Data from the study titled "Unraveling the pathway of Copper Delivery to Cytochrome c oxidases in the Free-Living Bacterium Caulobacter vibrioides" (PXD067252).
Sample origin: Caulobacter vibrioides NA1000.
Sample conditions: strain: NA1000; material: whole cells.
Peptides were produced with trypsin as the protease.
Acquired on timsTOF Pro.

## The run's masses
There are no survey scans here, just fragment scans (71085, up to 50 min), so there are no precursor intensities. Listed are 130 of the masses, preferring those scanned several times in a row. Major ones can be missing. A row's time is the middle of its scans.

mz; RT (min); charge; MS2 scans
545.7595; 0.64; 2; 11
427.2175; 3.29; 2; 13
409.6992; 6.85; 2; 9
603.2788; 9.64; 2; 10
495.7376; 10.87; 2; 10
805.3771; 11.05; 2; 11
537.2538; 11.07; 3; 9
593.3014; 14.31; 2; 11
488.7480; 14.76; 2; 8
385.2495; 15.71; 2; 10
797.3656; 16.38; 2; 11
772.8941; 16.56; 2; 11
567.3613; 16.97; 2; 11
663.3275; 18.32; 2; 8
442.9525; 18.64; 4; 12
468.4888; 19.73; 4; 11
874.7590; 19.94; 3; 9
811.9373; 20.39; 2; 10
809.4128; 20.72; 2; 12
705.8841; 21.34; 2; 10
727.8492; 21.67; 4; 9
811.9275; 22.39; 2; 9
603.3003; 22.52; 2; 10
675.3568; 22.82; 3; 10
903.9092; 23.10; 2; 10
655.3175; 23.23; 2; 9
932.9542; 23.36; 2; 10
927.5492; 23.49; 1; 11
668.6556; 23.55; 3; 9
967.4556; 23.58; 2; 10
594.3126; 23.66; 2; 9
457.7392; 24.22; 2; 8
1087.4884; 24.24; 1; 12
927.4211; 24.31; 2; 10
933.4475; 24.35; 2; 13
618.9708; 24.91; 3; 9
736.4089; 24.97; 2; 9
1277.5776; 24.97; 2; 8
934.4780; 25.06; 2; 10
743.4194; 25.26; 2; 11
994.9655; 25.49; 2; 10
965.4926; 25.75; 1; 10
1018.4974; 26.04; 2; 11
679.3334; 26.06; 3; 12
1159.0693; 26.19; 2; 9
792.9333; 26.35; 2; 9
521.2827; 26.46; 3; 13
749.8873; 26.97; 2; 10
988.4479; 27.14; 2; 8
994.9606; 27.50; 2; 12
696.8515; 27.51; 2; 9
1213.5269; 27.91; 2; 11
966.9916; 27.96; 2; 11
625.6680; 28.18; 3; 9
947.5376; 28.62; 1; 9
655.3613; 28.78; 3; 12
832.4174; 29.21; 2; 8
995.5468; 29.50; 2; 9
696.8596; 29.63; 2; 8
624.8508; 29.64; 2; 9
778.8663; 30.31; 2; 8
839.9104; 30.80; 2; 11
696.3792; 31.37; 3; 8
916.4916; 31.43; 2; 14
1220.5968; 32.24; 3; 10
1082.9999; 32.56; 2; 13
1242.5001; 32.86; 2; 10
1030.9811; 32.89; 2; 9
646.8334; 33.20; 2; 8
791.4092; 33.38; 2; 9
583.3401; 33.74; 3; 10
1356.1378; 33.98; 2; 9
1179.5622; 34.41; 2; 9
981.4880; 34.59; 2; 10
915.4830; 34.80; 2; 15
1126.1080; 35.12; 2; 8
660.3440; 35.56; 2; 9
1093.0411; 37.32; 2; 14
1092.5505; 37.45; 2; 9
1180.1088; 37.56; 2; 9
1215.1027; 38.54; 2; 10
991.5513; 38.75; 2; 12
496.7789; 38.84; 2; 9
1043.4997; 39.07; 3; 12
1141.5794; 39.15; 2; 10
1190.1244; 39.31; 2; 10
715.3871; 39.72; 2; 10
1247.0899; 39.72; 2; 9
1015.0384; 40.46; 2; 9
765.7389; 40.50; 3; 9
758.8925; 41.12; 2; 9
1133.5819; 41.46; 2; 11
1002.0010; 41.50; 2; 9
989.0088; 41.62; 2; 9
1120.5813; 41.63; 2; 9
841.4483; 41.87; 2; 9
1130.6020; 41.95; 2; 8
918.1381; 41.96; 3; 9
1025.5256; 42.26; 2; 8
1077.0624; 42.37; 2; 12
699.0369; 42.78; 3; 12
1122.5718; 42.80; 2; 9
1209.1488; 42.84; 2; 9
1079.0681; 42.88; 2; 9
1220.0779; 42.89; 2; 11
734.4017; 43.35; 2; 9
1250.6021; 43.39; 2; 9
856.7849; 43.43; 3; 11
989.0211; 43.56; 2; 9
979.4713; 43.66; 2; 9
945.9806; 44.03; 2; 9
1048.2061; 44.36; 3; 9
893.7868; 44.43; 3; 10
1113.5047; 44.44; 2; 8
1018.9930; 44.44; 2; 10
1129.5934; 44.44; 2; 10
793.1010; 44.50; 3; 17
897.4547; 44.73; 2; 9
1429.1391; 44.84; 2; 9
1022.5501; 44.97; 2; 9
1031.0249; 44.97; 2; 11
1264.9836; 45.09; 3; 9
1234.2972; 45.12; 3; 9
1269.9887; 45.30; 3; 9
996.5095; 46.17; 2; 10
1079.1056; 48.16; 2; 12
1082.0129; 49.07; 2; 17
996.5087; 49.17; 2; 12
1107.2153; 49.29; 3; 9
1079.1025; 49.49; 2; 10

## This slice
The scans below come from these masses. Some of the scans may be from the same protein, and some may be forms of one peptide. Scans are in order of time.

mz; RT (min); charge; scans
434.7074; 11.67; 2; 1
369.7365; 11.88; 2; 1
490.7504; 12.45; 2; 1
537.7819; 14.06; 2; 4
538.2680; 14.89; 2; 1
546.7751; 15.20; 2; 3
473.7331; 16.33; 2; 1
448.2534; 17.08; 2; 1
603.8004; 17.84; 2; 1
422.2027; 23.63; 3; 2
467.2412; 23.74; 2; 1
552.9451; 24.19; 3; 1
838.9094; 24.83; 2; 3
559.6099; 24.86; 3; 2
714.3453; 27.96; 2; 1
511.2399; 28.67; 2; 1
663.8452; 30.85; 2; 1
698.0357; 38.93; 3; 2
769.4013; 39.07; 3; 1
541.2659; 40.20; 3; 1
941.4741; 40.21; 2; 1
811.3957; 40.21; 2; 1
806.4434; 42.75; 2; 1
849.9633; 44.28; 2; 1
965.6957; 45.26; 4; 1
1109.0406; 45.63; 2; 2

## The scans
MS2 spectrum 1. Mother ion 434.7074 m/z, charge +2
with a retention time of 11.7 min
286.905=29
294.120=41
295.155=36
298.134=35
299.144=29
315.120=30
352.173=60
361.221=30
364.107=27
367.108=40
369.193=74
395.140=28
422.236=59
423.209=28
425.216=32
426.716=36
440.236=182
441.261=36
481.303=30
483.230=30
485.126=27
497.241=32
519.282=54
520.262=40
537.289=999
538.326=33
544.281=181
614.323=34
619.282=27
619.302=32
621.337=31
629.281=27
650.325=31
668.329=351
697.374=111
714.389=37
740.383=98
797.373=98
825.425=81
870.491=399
Peaks accounted for:
ion	m/z
y4	440.24
y5 +P	537.29
y6 +M	668.33
y7 +E	797.37
y2-NH3	295.16
y3-NH3	352.17
y4-NH3	423.21
y5-NH3	520.26
Shortlist:
- AEMPAGHR, 99%
Protein: Deacetylase (CCNA_03763, A0A0H3CD28)

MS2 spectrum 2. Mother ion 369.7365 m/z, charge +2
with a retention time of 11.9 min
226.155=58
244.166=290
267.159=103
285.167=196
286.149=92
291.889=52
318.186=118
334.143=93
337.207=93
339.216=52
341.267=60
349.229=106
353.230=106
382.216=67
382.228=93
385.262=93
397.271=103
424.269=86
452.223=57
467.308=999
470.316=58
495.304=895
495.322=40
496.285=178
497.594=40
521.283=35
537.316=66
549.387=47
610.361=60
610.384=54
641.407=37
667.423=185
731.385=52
Peaks accounted for:
ion	m/z
y2 +PK	244.17
y6	667.42
b3 +AGR	285.17
b4 +P	382.22
b5 +L	495.30
y2-H2O	226.16
b3-H2O	267.16
a5	467.31
int GRPL	424.27
Shortlist:
- AGRPLPK, 95%
Protein: Tyrosine recombinase XerD (xerD, Q9A437)

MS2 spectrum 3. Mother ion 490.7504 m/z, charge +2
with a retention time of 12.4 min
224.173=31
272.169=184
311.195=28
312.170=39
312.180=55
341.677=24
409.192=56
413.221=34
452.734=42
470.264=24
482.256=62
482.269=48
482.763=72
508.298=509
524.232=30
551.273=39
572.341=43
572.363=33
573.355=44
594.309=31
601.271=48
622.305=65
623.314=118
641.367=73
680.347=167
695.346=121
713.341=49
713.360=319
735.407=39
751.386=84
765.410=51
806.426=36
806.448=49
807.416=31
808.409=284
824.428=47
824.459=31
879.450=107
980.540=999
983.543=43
Peaks accounted for:
ion	m/z
y2 +HR	312.18
y4 +PV	508.30
y5 +D	623.31
y5^2	312.17
y6 +G	680.35
y7 +A	751.39
y8 +G	808.41
y9 +A	879.45
Shortlist:
- TAGAGDPVHR, 99%
Protein: LuxR-like DNA-binding protein (CCNA_00823, A0A0H3C4P0)

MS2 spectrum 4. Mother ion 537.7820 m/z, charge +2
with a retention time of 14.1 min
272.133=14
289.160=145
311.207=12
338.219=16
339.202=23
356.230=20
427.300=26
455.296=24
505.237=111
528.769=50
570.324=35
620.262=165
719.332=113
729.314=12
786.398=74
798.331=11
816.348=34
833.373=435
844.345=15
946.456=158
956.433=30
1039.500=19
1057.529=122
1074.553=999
Peaks accounted for:
ion	m/z
y2 +NR	289.16
y4 +TD	505.24
y5 +D	620.26
y6 +V	719.33
y7 +N	833.37
y8 +I	946.46
b3 +KIN	356.23
b4 +V	455.30
b5 +D	570.32
b7 +TD	786.40
y2-NH3	272.13
y7-NH3	816.35
b3-H2O	338.22
b3-NH3	339.20
a4	427.30
precursor-H2O^2	528.77
precursor	1074.55
Shortlist:
- KINVDTDNR, 99%
Protein: Fructose-1,6-bisphosphate aldolase (CCNA_03360, A0A0H3CBD8)

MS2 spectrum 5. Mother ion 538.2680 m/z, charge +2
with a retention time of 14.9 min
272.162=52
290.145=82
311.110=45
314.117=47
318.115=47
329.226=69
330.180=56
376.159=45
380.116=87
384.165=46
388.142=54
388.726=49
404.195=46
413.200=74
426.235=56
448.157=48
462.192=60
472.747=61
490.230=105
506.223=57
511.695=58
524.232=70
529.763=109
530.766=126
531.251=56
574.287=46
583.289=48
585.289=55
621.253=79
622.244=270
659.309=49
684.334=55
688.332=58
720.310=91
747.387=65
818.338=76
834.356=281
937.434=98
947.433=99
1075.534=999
Relative to scan 4, this peptide measures about 0.97 Da heavier. Moved by the same mass: that scan's y6 to 720.31, y7 to 834.36, y8 to 947.43.
Peaks accounted for:
ion	m/z
y2 +N(deam)R	290.15
y4 +TD	506.22
y5 +D	621.25
y6 +V	720.31
y7 +N	834.36
y8 +I	947.43
y3-NH3	388.14
precursor-NH3^2	529.76
precursor	1075.53
Shortlist:
- KINVDTDN(deam)R, 90%
Protein: Fructose-1,6-bisphosphate aldolase (CCNA_03360, A0A0H3CBD8)

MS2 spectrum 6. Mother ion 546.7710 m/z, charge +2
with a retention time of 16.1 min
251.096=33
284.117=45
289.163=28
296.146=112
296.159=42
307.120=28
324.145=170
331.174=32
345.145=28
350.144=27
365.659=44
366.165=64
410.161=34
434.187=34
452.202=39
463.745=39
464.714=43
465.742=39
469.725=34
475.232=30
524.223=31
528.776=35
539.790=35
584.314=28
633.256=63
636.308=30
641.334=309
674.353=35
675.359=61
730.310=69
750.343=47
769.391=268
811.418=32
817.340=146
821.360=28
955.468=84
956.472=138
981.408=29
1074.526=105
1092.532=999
Peaks accounted for:
ion	m/z
y6	584.31
y7 +G	641.33
y8 +Q	769.39
y9 +W	955.47
b2 +HW	324.15
b3 +Q	452.20
b8	821.36
y9-NH3^2	469.73
b3-H2O	434.19
a2	296.15
precursor	1092.53
Shortlist:
- HWQGGPSAPR, 99%
Protein: LuxR-like DNA-binding protein (CCNA_00823, A0A0H3C4P0)

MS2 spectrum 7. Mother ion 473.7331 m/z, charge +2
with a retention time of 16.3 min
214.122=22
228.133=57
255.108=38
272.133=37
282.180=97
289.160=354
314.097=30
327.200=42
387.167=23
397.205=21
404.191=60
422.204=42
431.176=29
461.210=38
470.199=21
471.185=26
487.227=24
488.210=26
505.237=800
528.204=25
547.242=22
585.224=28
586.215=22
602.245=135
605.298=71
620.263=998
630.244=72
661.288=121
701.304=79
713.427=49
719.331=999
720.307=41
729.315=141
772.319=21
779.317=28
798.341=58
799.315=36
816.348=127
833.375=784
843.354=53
Against scan 4, this peptide measures about 128.10 Da lighter. Shared peaks include that scan's y2, y4, y5, y6 and y7. Moved by the same mass: scan 4's b3 to 228.13 (b2 here), b4 to 327.20 (b3 here).
Peaks accounted for:
ion	m/z
y2 +NR	289.16
y3 +D	404.19
y4 +T	505.24
y5 +D	620.26
y6 +V	719.33
y7 +N	833.38
b2 +IN	228.13
b3 +V	327.20
y2-NH3	272.13
y3-NH3	387.17
y4-H2O	487.23
y4-NH3	488.21
y5-H2O	602.25
y7-NH3	816.35
int VDTD	431.18
Shortlist:
- INVDTDNR, 99%
Protein: Fructose-1,6-bisphosphate aldolase (CCNA_03360, A0A0H3CBD8)

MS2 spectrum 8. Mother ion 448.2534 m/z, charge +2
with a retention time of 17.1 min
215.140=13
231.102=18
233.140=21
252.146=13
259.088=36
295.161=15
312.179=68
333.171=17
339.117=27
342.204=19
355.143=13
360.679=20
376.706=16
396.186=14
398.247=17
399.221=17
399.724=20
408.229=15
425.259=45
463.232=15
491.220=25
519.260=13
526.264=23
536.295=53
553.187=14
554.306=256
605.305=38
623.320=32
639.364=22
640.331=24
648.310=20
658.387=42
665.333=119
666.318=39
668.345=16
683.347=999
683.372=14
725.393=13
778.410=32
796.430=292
Peaks accounted for:
ion	m/z
y2 +HR	312.18
y3 +I	425.26
y4 +E	554.31
y5 +E	683.35
y6 +I	796.43
b3 +VIE	342.20
y3-NH3	408.23
y4-H2O	536.30
y5-H2O	665.33
y5-NH3	666.32
y5-H2O^2	333.17
y6-H2O	778.41
Shortlist:
- VIEEIHR, 99%
Protein: Fructose-1,6-bisphosphate aldolase (CCNA_03360, A0A0H3CBD8)

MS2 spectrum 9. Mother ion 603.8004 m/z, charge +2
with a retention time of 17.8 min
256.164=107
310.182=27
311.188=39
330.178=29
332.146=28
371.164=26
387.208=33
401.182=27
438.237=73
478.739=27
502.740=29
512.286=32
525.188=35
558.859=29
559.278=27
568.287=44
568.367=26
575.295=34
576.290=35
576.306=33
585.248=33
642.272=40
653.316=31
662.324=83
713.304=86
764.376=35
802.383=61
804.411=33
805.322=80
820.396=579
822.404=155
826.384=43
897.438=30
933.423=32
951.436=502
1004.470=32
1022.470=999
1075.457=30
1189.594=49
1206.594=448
Peaks accounted for:
ion	m/z
y4	438.24
y5 +H	575.30
y6 +S	662.32
y8 +GT	820.40
y9 +M	951.44
y10 +A	1022.47
y11^2 +I	568.29
b3 +AIA	256.16
b4 +M	387.21
b9	826.38
b10 +A	897.44
y8-H2O	802.38
y9-H2O	933.42
y10-H2O	1004.47
y10-H2O^2	502.74
y11-H2O^2	559.28
precursor	1206.59
Shortlist:
- AIAMGTSHGAYK, 99%
Protein: Fructose-1,6-bisphosphate aldolase (CCNA_03360, A0A0H3CBD8)

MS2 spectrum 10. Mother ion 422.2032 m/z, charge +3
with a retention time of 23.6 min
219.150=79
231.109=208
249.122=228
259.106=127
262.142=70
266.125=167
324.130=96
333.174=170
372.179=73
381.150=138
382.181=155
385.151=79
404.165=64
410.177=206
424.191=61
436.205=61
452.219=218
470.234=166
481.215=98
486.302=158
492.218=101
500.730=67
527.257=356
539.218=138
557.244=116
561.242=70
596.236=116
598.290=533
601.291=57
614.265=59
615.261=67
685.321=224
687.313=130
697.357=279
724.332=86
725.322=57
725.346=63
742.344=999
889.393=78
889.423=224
Peaks accounted for:
ion	m/z
y2 +DK	262.14
y3 +A	333.17
y4 +H	470.23
y5 +G	527.26
y6 +A	598.29
y7 +S	685.32
y8 +G	742.34
y9 +F	889.42
y4-H2O	452.22
y8-H2O	724.33
y8-NH3	725.32
y9-H2O^2	436.21
y10-H2O^2	500.73
a2	219.15
int AGH	266.13
int HAD	324.13
int GHAD	381.15
Shortlist:
- FVEFGSAGHADK, 99%
Protein: Fructose-1,6-bisphosphate aldolase (CCNA_03360, A0A0H3CBD8)

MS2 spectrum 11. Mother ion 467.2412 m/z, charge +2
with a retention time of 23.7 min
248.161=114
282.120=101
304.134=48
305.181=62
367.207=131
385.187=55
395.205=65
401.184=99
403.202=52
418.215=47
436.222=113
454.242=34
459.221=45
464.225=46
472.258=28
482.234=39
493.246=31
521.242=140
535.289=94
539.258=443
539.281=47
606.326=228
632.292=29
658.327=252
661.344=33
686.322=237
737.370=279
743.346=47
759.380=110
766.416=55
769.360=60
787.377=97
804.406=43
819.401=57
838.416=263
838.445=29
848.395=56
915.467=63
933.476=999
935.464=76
Peaks accounted for: nothing assigned
Shortlist: no confident match

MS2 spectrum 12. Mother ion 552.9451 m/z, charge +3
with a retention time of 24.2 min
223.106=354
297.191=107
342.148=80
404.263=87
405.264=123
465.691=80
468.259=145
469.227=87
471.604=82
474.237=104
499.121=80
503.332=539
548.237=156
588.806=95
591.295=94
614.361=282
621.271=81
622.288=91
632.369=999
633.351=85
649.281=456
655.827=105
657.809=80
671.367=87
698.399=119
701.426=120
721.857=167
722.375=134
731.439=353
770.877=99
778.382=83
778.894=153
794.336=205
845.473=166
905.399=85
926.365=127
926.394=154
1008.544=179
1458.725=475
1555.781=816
Peaks accounted for:
ion	m/z
y3 +TRK	404.26
y4 +V	503.33
y5 +E	632.37
y6 +V	731.44
y7 +N	845.47
y8 +Y	1008.54
y12	1458.73
y13 +P	1555.78
y13^2	778.38
b6	649.28
b8 +YN	926.39
y5-H2O	614.36
b7-H2O	794.34
int PASYE	548.24
Shortlist:
- TPASYEYNVEVTRK, 99%
Protein: Fructose-1,6-bisphosphate aldolase (CCNA_03360, A0A0H3CBD8)

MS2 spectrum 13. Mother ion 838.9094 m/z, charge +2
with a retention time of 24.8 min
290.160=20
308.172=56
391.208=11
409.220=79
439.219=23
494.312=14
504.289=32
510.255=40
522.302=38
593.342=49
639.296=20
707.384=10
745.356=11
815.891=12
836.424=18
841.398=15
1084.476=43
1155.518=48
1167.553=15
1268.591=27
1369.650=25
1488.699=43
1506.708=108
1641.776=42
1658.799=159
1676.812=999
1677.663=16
Peaks accounted for:
ion	m/z
y3 +YEK	439.22
y4 +A	510.26
y5 +E	639.30
y7 +TT	841.40
y9 +NE	1084.48
y10 +A	1155.52
y11 +L	1268.59
y12 +T	1369.65
y13 +H	1506.71
b3 +GLH	308.17
b4 +T	409.22
b5 +L	522.30
b6 +A	593.34
b7 +N	707.38
b8 +E	836.42
b11 +TTE	1167.55
y13-H2O	1488.70
b3-H2O	290.16
b4-H2O	391.21
b5-H2O	504.29
a5	494.31
precursor	1676.81
Shortlist:
- GLHTLANETTEAYEK, 99%
Protein: Cysteine desulfurase (CCNA_01936, A0A0H3CAQ0)

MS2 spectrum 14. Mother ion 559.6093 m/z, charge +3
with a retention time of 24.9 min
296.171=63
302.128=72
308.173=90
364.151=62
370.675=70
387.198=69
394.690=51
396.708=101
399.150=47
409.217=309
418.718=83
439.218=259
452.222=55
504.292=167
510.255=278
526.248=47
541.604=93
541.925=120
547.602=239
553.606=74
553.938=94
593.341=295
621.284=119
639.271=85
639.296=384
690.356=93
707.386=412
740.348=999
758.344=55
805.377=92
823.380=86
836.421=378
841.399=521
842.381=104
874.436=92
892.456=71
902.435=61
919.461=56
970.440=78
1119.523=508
The same neutral mass as scan 13, at another charge and at about the same time. Recurring here: scan 13's b4, b6, b7, b8, y3, y4, y5 and y7.
Peaks accounted for:
ion	m/z
y3 +YEK	439.22
y4 +A	510.26
y5 +E	639.30
y6 +T	740.35
y6^2	370.68
y7 +T	841.40
y8 +E	970.44
b3 +GLH	308.17
b4 +T	409.22
b6 +LA	593.34
b7 +N	707.39
b8 +E	836.42
b8^2	418.72
y5-H2O	621.28
y7-H2O	823.38
b5-H2O	504.29
b7-NH3	690.36
b9-H2O	919.46
precursor-H2O^3	553.61
precursor-NH3^3	553.94
int EAY	364.15
Shortlist:
- GLHTLANETTEAYEK, 99%
Protein: Cysteine desulfurase (CCNA_01936, A0A0H3CAQ0)

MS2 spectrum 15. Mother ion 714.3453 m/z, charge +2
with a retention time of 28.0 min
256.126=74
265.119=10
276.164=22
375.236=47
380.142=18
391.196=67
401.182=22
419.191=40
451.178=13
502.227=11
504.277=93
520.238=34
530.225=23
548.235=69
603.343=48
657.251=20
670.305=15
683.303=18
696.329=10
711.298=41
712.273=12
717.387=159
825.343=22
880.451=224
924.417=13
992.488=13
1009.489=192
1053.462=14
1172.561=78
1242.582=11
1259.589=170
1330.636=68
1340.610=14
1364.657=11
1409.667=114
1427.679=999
Peaks accounted for:
ion	m/z
y2 +TR	276.16
y3 +V	375.24
y4 +E	504.28
y5 +V	603.34
y6 +N	717.39
y7 +Y	880.45
y8 +E	1009.49
y9 +Y	1172.56
y10 +S	1259.59
y11 +A	1330.64
b3 +PAS	256.13
b4 +Y	419.19
b5 +E	548.24
b6 +Y	711.30
b7 +N	825.34
b8 +V	924.42
b9 +E	1053.46
y8-NH3	992.49
y10-NH3	1242.58
b4-H2O	401.18
b5-H2O	530.23
a4	391.20
a5	520.24
a6	683.30
precursor	1427.68
int SYE	380.14
Shortlist:
- PASYEYNVEVTR, 99%
Protein: Fructose-1,6-bisphosphate aldolase (CCNA_03360, A0A0H3CBD8)

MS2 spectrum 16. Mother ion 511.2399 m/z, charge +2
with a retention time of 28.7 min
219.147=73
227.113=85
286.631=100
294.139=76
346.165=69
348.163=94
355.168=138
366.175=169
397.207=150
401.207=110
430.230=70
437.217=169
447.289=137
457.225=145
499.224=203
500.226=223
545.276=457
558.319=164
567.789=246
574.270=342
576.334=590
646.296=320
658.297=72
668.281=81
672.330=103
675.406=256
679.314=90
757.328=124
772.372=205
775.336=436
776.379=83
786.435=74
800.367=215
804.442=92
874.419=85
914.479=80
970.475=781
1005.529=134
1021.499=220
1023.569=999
Relative to scan 10, this peptide measures about 243.12 Da lighter. Shifted by that mass: scan 10's y4 to 227.11 (y2 here), y6 to 355.17 (y4 here), y8 to 499.22 (y6 here), y9 to 646.30 (y7 here).
Peaks accounted for:
ion	m/z
y2 +HA	227.11
y4 +AG	355.17
y6 +GS	499.22
y7 +F	646.30
y8 +E	775.34
y9 +V	874.42
y8-H2O	757.33
a2	219.15
Shortlist:
- FVEFGSAGHA, 99%
Protein: Fructose-1,6-bisphosphate aldolase (CCNA_03360, A0A0H3CBD8)

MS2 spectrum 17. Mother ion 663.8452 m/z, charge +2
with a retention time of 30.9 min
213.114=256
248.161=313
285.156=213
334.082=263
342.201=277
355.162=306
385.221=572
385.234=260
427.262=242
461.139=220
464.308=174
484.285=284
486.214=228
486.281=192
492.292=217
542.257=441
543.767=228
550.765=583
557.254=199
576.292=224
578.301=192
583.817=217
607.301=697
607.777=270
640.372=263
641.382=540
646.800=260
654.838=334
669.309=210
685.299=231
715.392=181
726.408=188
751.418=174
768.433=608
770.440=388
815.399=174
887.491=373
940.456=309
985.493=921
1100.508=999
Peaks accounted for:
ion	m/z
y2 +TK	248.16
y3 +H	385.22
y4 +V	484.29
y6 +GV	640.37
y7 +Q	768.43
y9 +GC(cam)	985.49
y10 +D	1100.51
y10^2	550.77
y11^2 +L	607.30
b3 +LLD	342.20
y7-NH3	751.42
y10-NH3^2	542.26
b6-H2O	669.31
precursor-H2O^2	654.84
int QGV	285.16
int DGC(cam)Q	461.14
Shortlist:
- LLDGC(cam)QGVVHTK, 99%
Protein: Cysteine desulfurase (CCNA_01936, A0A0H3CAQ0)

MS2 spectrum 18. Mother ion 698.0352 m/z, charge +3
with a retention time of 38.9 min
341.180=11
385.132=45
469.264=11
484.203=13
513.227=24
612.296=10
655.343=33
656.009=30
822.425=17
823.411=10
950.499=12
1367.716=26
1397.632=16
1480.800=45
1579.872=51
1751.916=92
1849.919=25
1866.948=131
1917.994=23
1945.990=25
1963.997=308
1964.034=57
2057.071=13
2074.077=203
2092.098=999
Peaks accounted for:
ion	m/z
y11	1367.72
y12 +L	1480.80
y13 +V	1579.87
y15 +GD	1751.92
y16 +D	1866.95
y17 +P	1964.00
b3 +KPD	341.18
b5 +GD	513.23
b6 +V	612.30
b17	1917.99
y6-NH3	822.43
y16-NH3	1849.92
y17-H2O	1945.99
precursor	2092.10
int PDGD	385.13
int PDGDV	484.20
Shortlist:
- KPDGDVLAMNVIEEIHRR, 90%
Protein: Fructose-1,6-bisphosphate aldolase (CCNA_03360, A0A0H3CBD8)

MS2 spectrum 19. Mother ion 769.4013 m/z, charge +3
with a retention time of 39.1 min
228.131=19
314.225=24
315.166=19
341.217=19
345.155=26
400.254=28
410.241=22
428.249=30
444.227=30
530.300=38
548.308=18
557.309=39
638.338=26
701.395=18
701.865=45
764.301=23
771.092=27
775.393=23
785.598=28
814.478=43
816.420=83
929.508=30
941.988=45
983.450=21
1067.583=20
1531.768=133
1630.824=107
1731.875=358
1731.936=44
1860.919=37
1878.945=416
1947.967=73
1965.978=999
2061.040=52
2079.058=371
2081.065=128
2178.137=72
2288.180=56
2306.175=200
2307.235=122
Peaks accounted for:
ion	m/z
y6	701.40
y7 +I	814.48
y8 +D	929.51
y13^2	701.87
y14 +E	1531.77
y15 +V	1630.82
y16 +T	1731.88
y17 +F	1878.95
y18 +S	1965.98
y19 +L	2079.06
y20 +V	2178.14
b3 +GAV	228.13
b4 +L	341.22
b5 +S	428.25
y17-H2O	1860.92
y18-H2O	1947.97
y19-H2O	2061.04
b5-H2O	410.24
b6-H2O	557.31
a5	400.25
precursor	2306.18
Shortlist:
- GAVLSFTVEGAHAHDIAQVLDR, 99%
Protein: Cysteine desulfurase (CCNA_01936, A0A0H3CAQ0)

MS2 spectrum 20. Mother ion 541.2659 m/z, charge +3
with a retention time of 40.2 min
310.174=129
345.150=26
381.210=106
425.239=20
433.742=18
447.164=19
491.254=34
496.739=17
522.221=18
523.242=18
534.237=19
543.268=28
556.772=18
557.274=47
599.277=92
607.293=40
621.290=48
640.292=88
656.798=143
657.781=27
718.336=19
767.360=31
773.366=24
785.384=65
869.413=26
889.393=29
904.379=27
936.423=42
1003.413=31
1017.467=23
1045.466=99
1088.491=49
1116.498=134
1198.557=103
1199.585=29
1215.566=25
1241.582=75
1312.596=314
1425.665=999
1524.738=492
Peaks accounted for:
ion	m/z
y2 +YK	310.17
y3 +A	381.21
y7	869.41
y10^2 +DGR	599.28
y11^2 +D	656.80
y12 +L	1425.67
y13 +V	1524.74
b4	425.24
b8^2	433.74
b9^2 +D	491.25
b10^2 +M	556.77
b11 +E	1241.58
b11^2	621.29
b12 +A	1312.60
Shortlist:
- PVLDDGRLDMEAYK, 99%
Protein: Cysteine desulfurase (CCNA_01936, A0A0H3CAQ0)

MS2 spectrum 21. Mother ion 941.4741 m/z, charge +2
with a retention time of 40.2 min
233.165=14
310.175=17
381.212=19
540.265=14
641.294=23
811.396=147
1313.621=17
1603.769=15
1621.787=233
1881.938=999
Peaks accounted for:
ion	m/z
y2 +YK	310.18
y3 +A	381.21
y5 +ME	641.29
y14	1621.79
y14^2	811.40
y14-H2O	1603.77
a2	233.17
precursor	1881.94
int PVLDD	540.27
Shortlist:
- FIPVLDDGRLDMEAYK, 90%
Protein: Cysteine desulfurase (CCNA_01936, A0A0H3CAQ0)

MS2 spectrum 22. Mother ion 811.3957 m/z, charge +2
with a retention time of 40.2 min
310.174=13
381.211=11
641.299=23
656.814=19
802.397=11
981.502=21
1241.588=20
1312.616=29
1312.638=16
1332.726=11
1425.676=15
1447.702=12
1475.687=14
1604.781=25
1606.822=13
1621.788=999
The same neutral mass as scan 20, in a different charge state and at about the same time. Shared peaks include that scan's b11, b12, y2, y3 and y12.
Peaks accounted for:
ion	m/z
y2 +YK	310.17
y3 +A	381.21
y5 +ME	641.30
y12	1425.68
b9	981.50
b11 +ME	1241.59
b12 +A	1312.62
b12^2	656.81
b13 +Y	1475.69
precursor-H2O^2	802.40
precursor	1621.79
Shortlist:
- PVLDDGRLDMEAYK, 90%
Protein: Cysteine desulfurase (CCNA_01936, A0A0H3CAQ0)

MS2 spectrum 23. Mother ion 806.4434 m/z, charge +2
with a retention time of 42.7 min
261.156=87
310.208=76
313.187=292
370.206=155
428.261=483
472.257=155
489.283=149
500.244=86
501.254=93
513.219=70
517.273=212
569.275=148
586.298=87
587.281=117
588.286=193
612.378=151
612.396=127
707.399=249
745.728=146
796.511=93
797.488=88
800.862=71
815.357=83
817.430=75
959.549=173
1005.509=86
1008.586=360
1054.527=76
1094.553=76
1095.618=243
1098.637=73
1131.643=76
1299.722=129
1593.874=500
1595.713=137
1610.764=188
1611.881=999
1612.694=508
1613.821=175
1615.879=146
Peaks accounted for:
ion	m/z
y4	428.26
y6 +AL	612.38
y8 +LA	796.51
y10 +PD	1008.59
y11 +S	1095.62
y13 +GF	1299.72
b3 +QAL	313.19
b4 +G	370.21
b5 +F	517.27
b5-NH3	500.24
b6-H2O	586.30
b6-NH3	587.28
b11-NH3	1054.53
a5	489.28
precursor	1611.88
Shortlist:
- QALGFSPDLAALPGVR, 90%
Protein: Capsular polysaccharide biosynthesis protein (CCNA_00668, A0A0H3C7I7)

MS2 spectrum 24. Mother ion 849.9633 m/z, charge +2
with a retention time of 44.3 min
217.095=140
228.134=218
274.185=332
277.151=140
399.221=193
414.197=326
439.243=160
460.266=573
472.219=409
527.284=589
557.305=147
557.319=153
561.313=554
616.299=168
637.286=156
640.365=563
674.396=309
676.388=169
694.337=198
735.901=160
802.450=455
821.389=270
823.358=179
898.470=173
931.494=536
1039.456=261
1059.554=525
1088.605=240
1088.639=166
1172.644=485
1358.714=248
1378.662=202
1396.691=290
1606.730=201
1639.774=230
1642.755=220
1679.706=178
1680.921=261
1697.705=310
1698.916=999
Peaks accounted for:
ion	m/z
y2 +VR	274.19
y3 +W	460.27
y4 +T	561.31
y5 +L	674.40
y6 +Q	802.45
y7 +E	931.49
y8 +Q	1059.55
y9 +L	1172.64
y12^2 +IGQ	735.90
b4	399.22
b5 +Q	527.28
b6 +L	640.37
precursor	1698.92
int DIGQ	414.20
Shortlist:
- IDIGQLQEQLTWVR, 99%
Protein: IclR family HTH transcriptional regulator (CCNA_01888, A0A0H3C8F4)

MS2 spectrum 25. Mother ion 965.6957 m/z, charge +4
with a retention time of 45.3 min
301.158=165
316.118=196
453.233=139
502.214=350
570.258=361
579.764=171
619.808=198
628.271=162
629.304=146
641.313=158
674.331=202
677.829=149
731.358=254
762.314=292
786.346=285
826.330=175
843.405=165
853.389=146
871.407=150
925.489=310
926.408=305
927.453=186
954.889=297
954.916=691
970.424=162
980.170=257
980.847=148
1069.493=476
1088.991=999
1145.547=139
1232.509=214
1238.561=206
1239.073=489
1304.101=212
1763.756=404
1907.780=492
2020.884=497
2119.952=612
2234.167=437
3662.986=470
Peaks accounted for:
ion	m/z
y6	674.33
y7 +G	731.36
y12	1232.51
y17	1763.76
y19 +GS	1907.78
y20 +L	2020.88
y21 +V	2119.95
y22^2 +G	1088.99
y23^2 +L	1145.55
y25^2 +GE	1238.56
b9	970.42
b10 +V	1069.49
b11-NH3^2	570.26
y25^2 13C	1239.07
Shortlist:
- VVQMAHSC(cam)GVSVEGELGVLGSLETGMGEAEDGHGFEGK, 90%
Protein: Fructose-1,6-bisphosphate aldolase (CCNA_03360, A0A0H3CBD8)

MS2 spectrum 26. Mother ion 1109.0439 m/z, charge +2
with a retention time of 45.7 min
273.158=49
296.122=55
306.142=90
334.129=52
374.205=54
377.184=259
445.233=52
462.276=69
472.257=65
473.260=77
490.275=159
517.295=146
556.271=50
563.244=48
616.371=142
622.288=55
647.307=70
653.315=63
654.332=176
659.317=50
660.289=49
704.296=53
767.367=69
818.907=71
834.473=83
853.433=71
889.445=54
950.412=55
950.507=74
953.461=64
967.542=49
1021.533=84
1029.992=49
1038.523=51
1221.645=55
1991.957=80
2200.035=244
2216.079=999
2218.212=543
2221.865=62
Peaks accounted for:
ion	m/z
y5	517.30
y6 +V	616.37
y8 +AF	834.47
y19^2	1029.99
b3 +ASF	306.14
b4 +A	377.18
b5 +L	490.28
b7 +YN	767.37
b5-H2O	472.26
Shortlist:
- ASFALYNTEAEADAFVDALAK, 90%
Protein: Cysteine desulfurase (CCNA_01936, A0A0H3CAQ0)

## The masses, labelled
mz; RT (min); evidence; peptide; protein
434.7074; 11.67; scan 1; AEMPAGHR; Deacetylase (A0A0H3CD28)
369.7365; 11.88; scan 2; AGRPLPK; xerD
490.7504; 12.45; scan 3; TAGAGDPVHR; LuxR-like DNA-binding protein (A0A0H3C4P0)
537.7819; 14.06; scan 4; KINVDTDNR; Fructose-1,6-bisphosphate aldolase (A0A0H3CBD8)
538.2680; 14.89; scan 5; KINVDTDN(deam)R; Fructose-1,6-bisphosphate aldolase (A0A0H3CBD8)
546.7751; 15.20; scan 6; HWQGGPSAPR; LuxR-like DNA-binding protein (A0A0H3C4P0)
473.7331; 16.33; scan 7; INVDTDNR; Fructose-1,6-bisphosphate aldolase (A0A0H3CBD8)
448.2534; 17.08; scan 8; VIEEIHR; Fructose-1,6-bisphosphate aldolase (A0A0H3CBD8)
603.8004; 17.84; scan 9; AIAMGTSHGAYK; Fructose-1,6-bisphosphate aldolase (A0A0H3CBD8)
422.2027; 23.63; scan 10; FVEFGSAGHADK; Fructose-1,6-bisphosphate aldolase (A0A0H3CBD8)
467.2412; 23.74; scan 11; unlabelled; -
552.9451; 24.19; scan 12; TPASYEYNVEVTRK; Fructose-1,6-bisphosphate aldolase (A0A0H3CBD8)
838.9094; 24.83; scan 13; GLHTLANETTEAYEK; Cysteine desulfurase (A0A0H3CAQ0)
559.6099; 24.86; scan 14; GLHTLANETTEAYEK; Cysteine desulfurase (A0A0H3CAQ0)
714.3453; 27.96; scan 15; PASYEYNVEVTR; Fructose-1,6-bisphosphate aldolase (A0A0H3CBD8)
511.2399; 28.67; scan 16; FVEFGSAGHA; Fructose-1,6-bisphosphate aldolase (A0A0H3CBD8)
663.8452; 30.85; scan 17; LLDGC(cam)QGVVHTK; Cysteine desulfurase (A0A0H3CAQ0)
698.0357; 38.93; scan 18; KPDGDVLAMNVIEEIHRR; Fructose-1,6-bisphosphate aldolase (A0A0H3CBD8)
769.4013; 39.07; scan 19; GAVLSFTVEGAHAHDIAQVLDR; Cysteine desulfurase (A0A0H3CAQ0)
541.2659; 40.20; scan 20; PVLDDGRLDMEAYK; Cysteine desulfurase (A0A0H3CAQ0)
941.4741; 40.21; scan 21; FIPVLDDGRLDMEAYK; Cysteine desulfurase (A0A0H3CAQ0)
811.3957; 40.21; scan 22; PVLDDGRLDMEAYK; Cysteine desulfurase (A0A0H3CAQ0)
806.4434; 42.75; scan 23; QALGFSPDLAALPGVR; Capsular polysaccharide biosynthesis protein (A0A0H3C7I7)
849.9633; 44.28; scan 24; IDIGQLQEQLTWVR; IclR family HTH transcriptional regulator (A0A0H3C8F4)
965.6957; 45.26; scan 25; VVQMAHSC(cam)GVSVEGELGVLGSLETGMGEAEDGHGFEGK; Fructose-1,6-bisphosphate aldolase (A0A0H3CBD8)
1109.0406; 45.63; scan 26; ASFALYNTEAEADAFVDALAK; Cysteine desulfurase (A0A0H3CAQ0)

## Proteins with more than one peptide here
- Scans 3 and 6: 2 peptides of LuxR-like DNA-binding protein (CCNA_00823, A0A0H3C4P0). These scans cover residues 129-138 and 198-207 of its 267 residues.
- Scans 4, 5, 7, 8, 9, 10, 12, 15, 16, 18 and 25: 10 peptides of Fructose-1,6-bisphosphate aldolase (CCNA_03360, A0A0H3CBD8). These scans cover residues 114-165, 191-202, 206-223, 273-281 and 320-331 of its 363 residues.
- Scans 13, 14, 17, 19, 20, 21, 22 and 26: 6 peptides of Cysteine desulfurase (CCNA_01936, A0A0H3CAQ0). These scans cover residues 61-75, 145-160, 200-211, 334-355 and 382-402 of its 408 residues.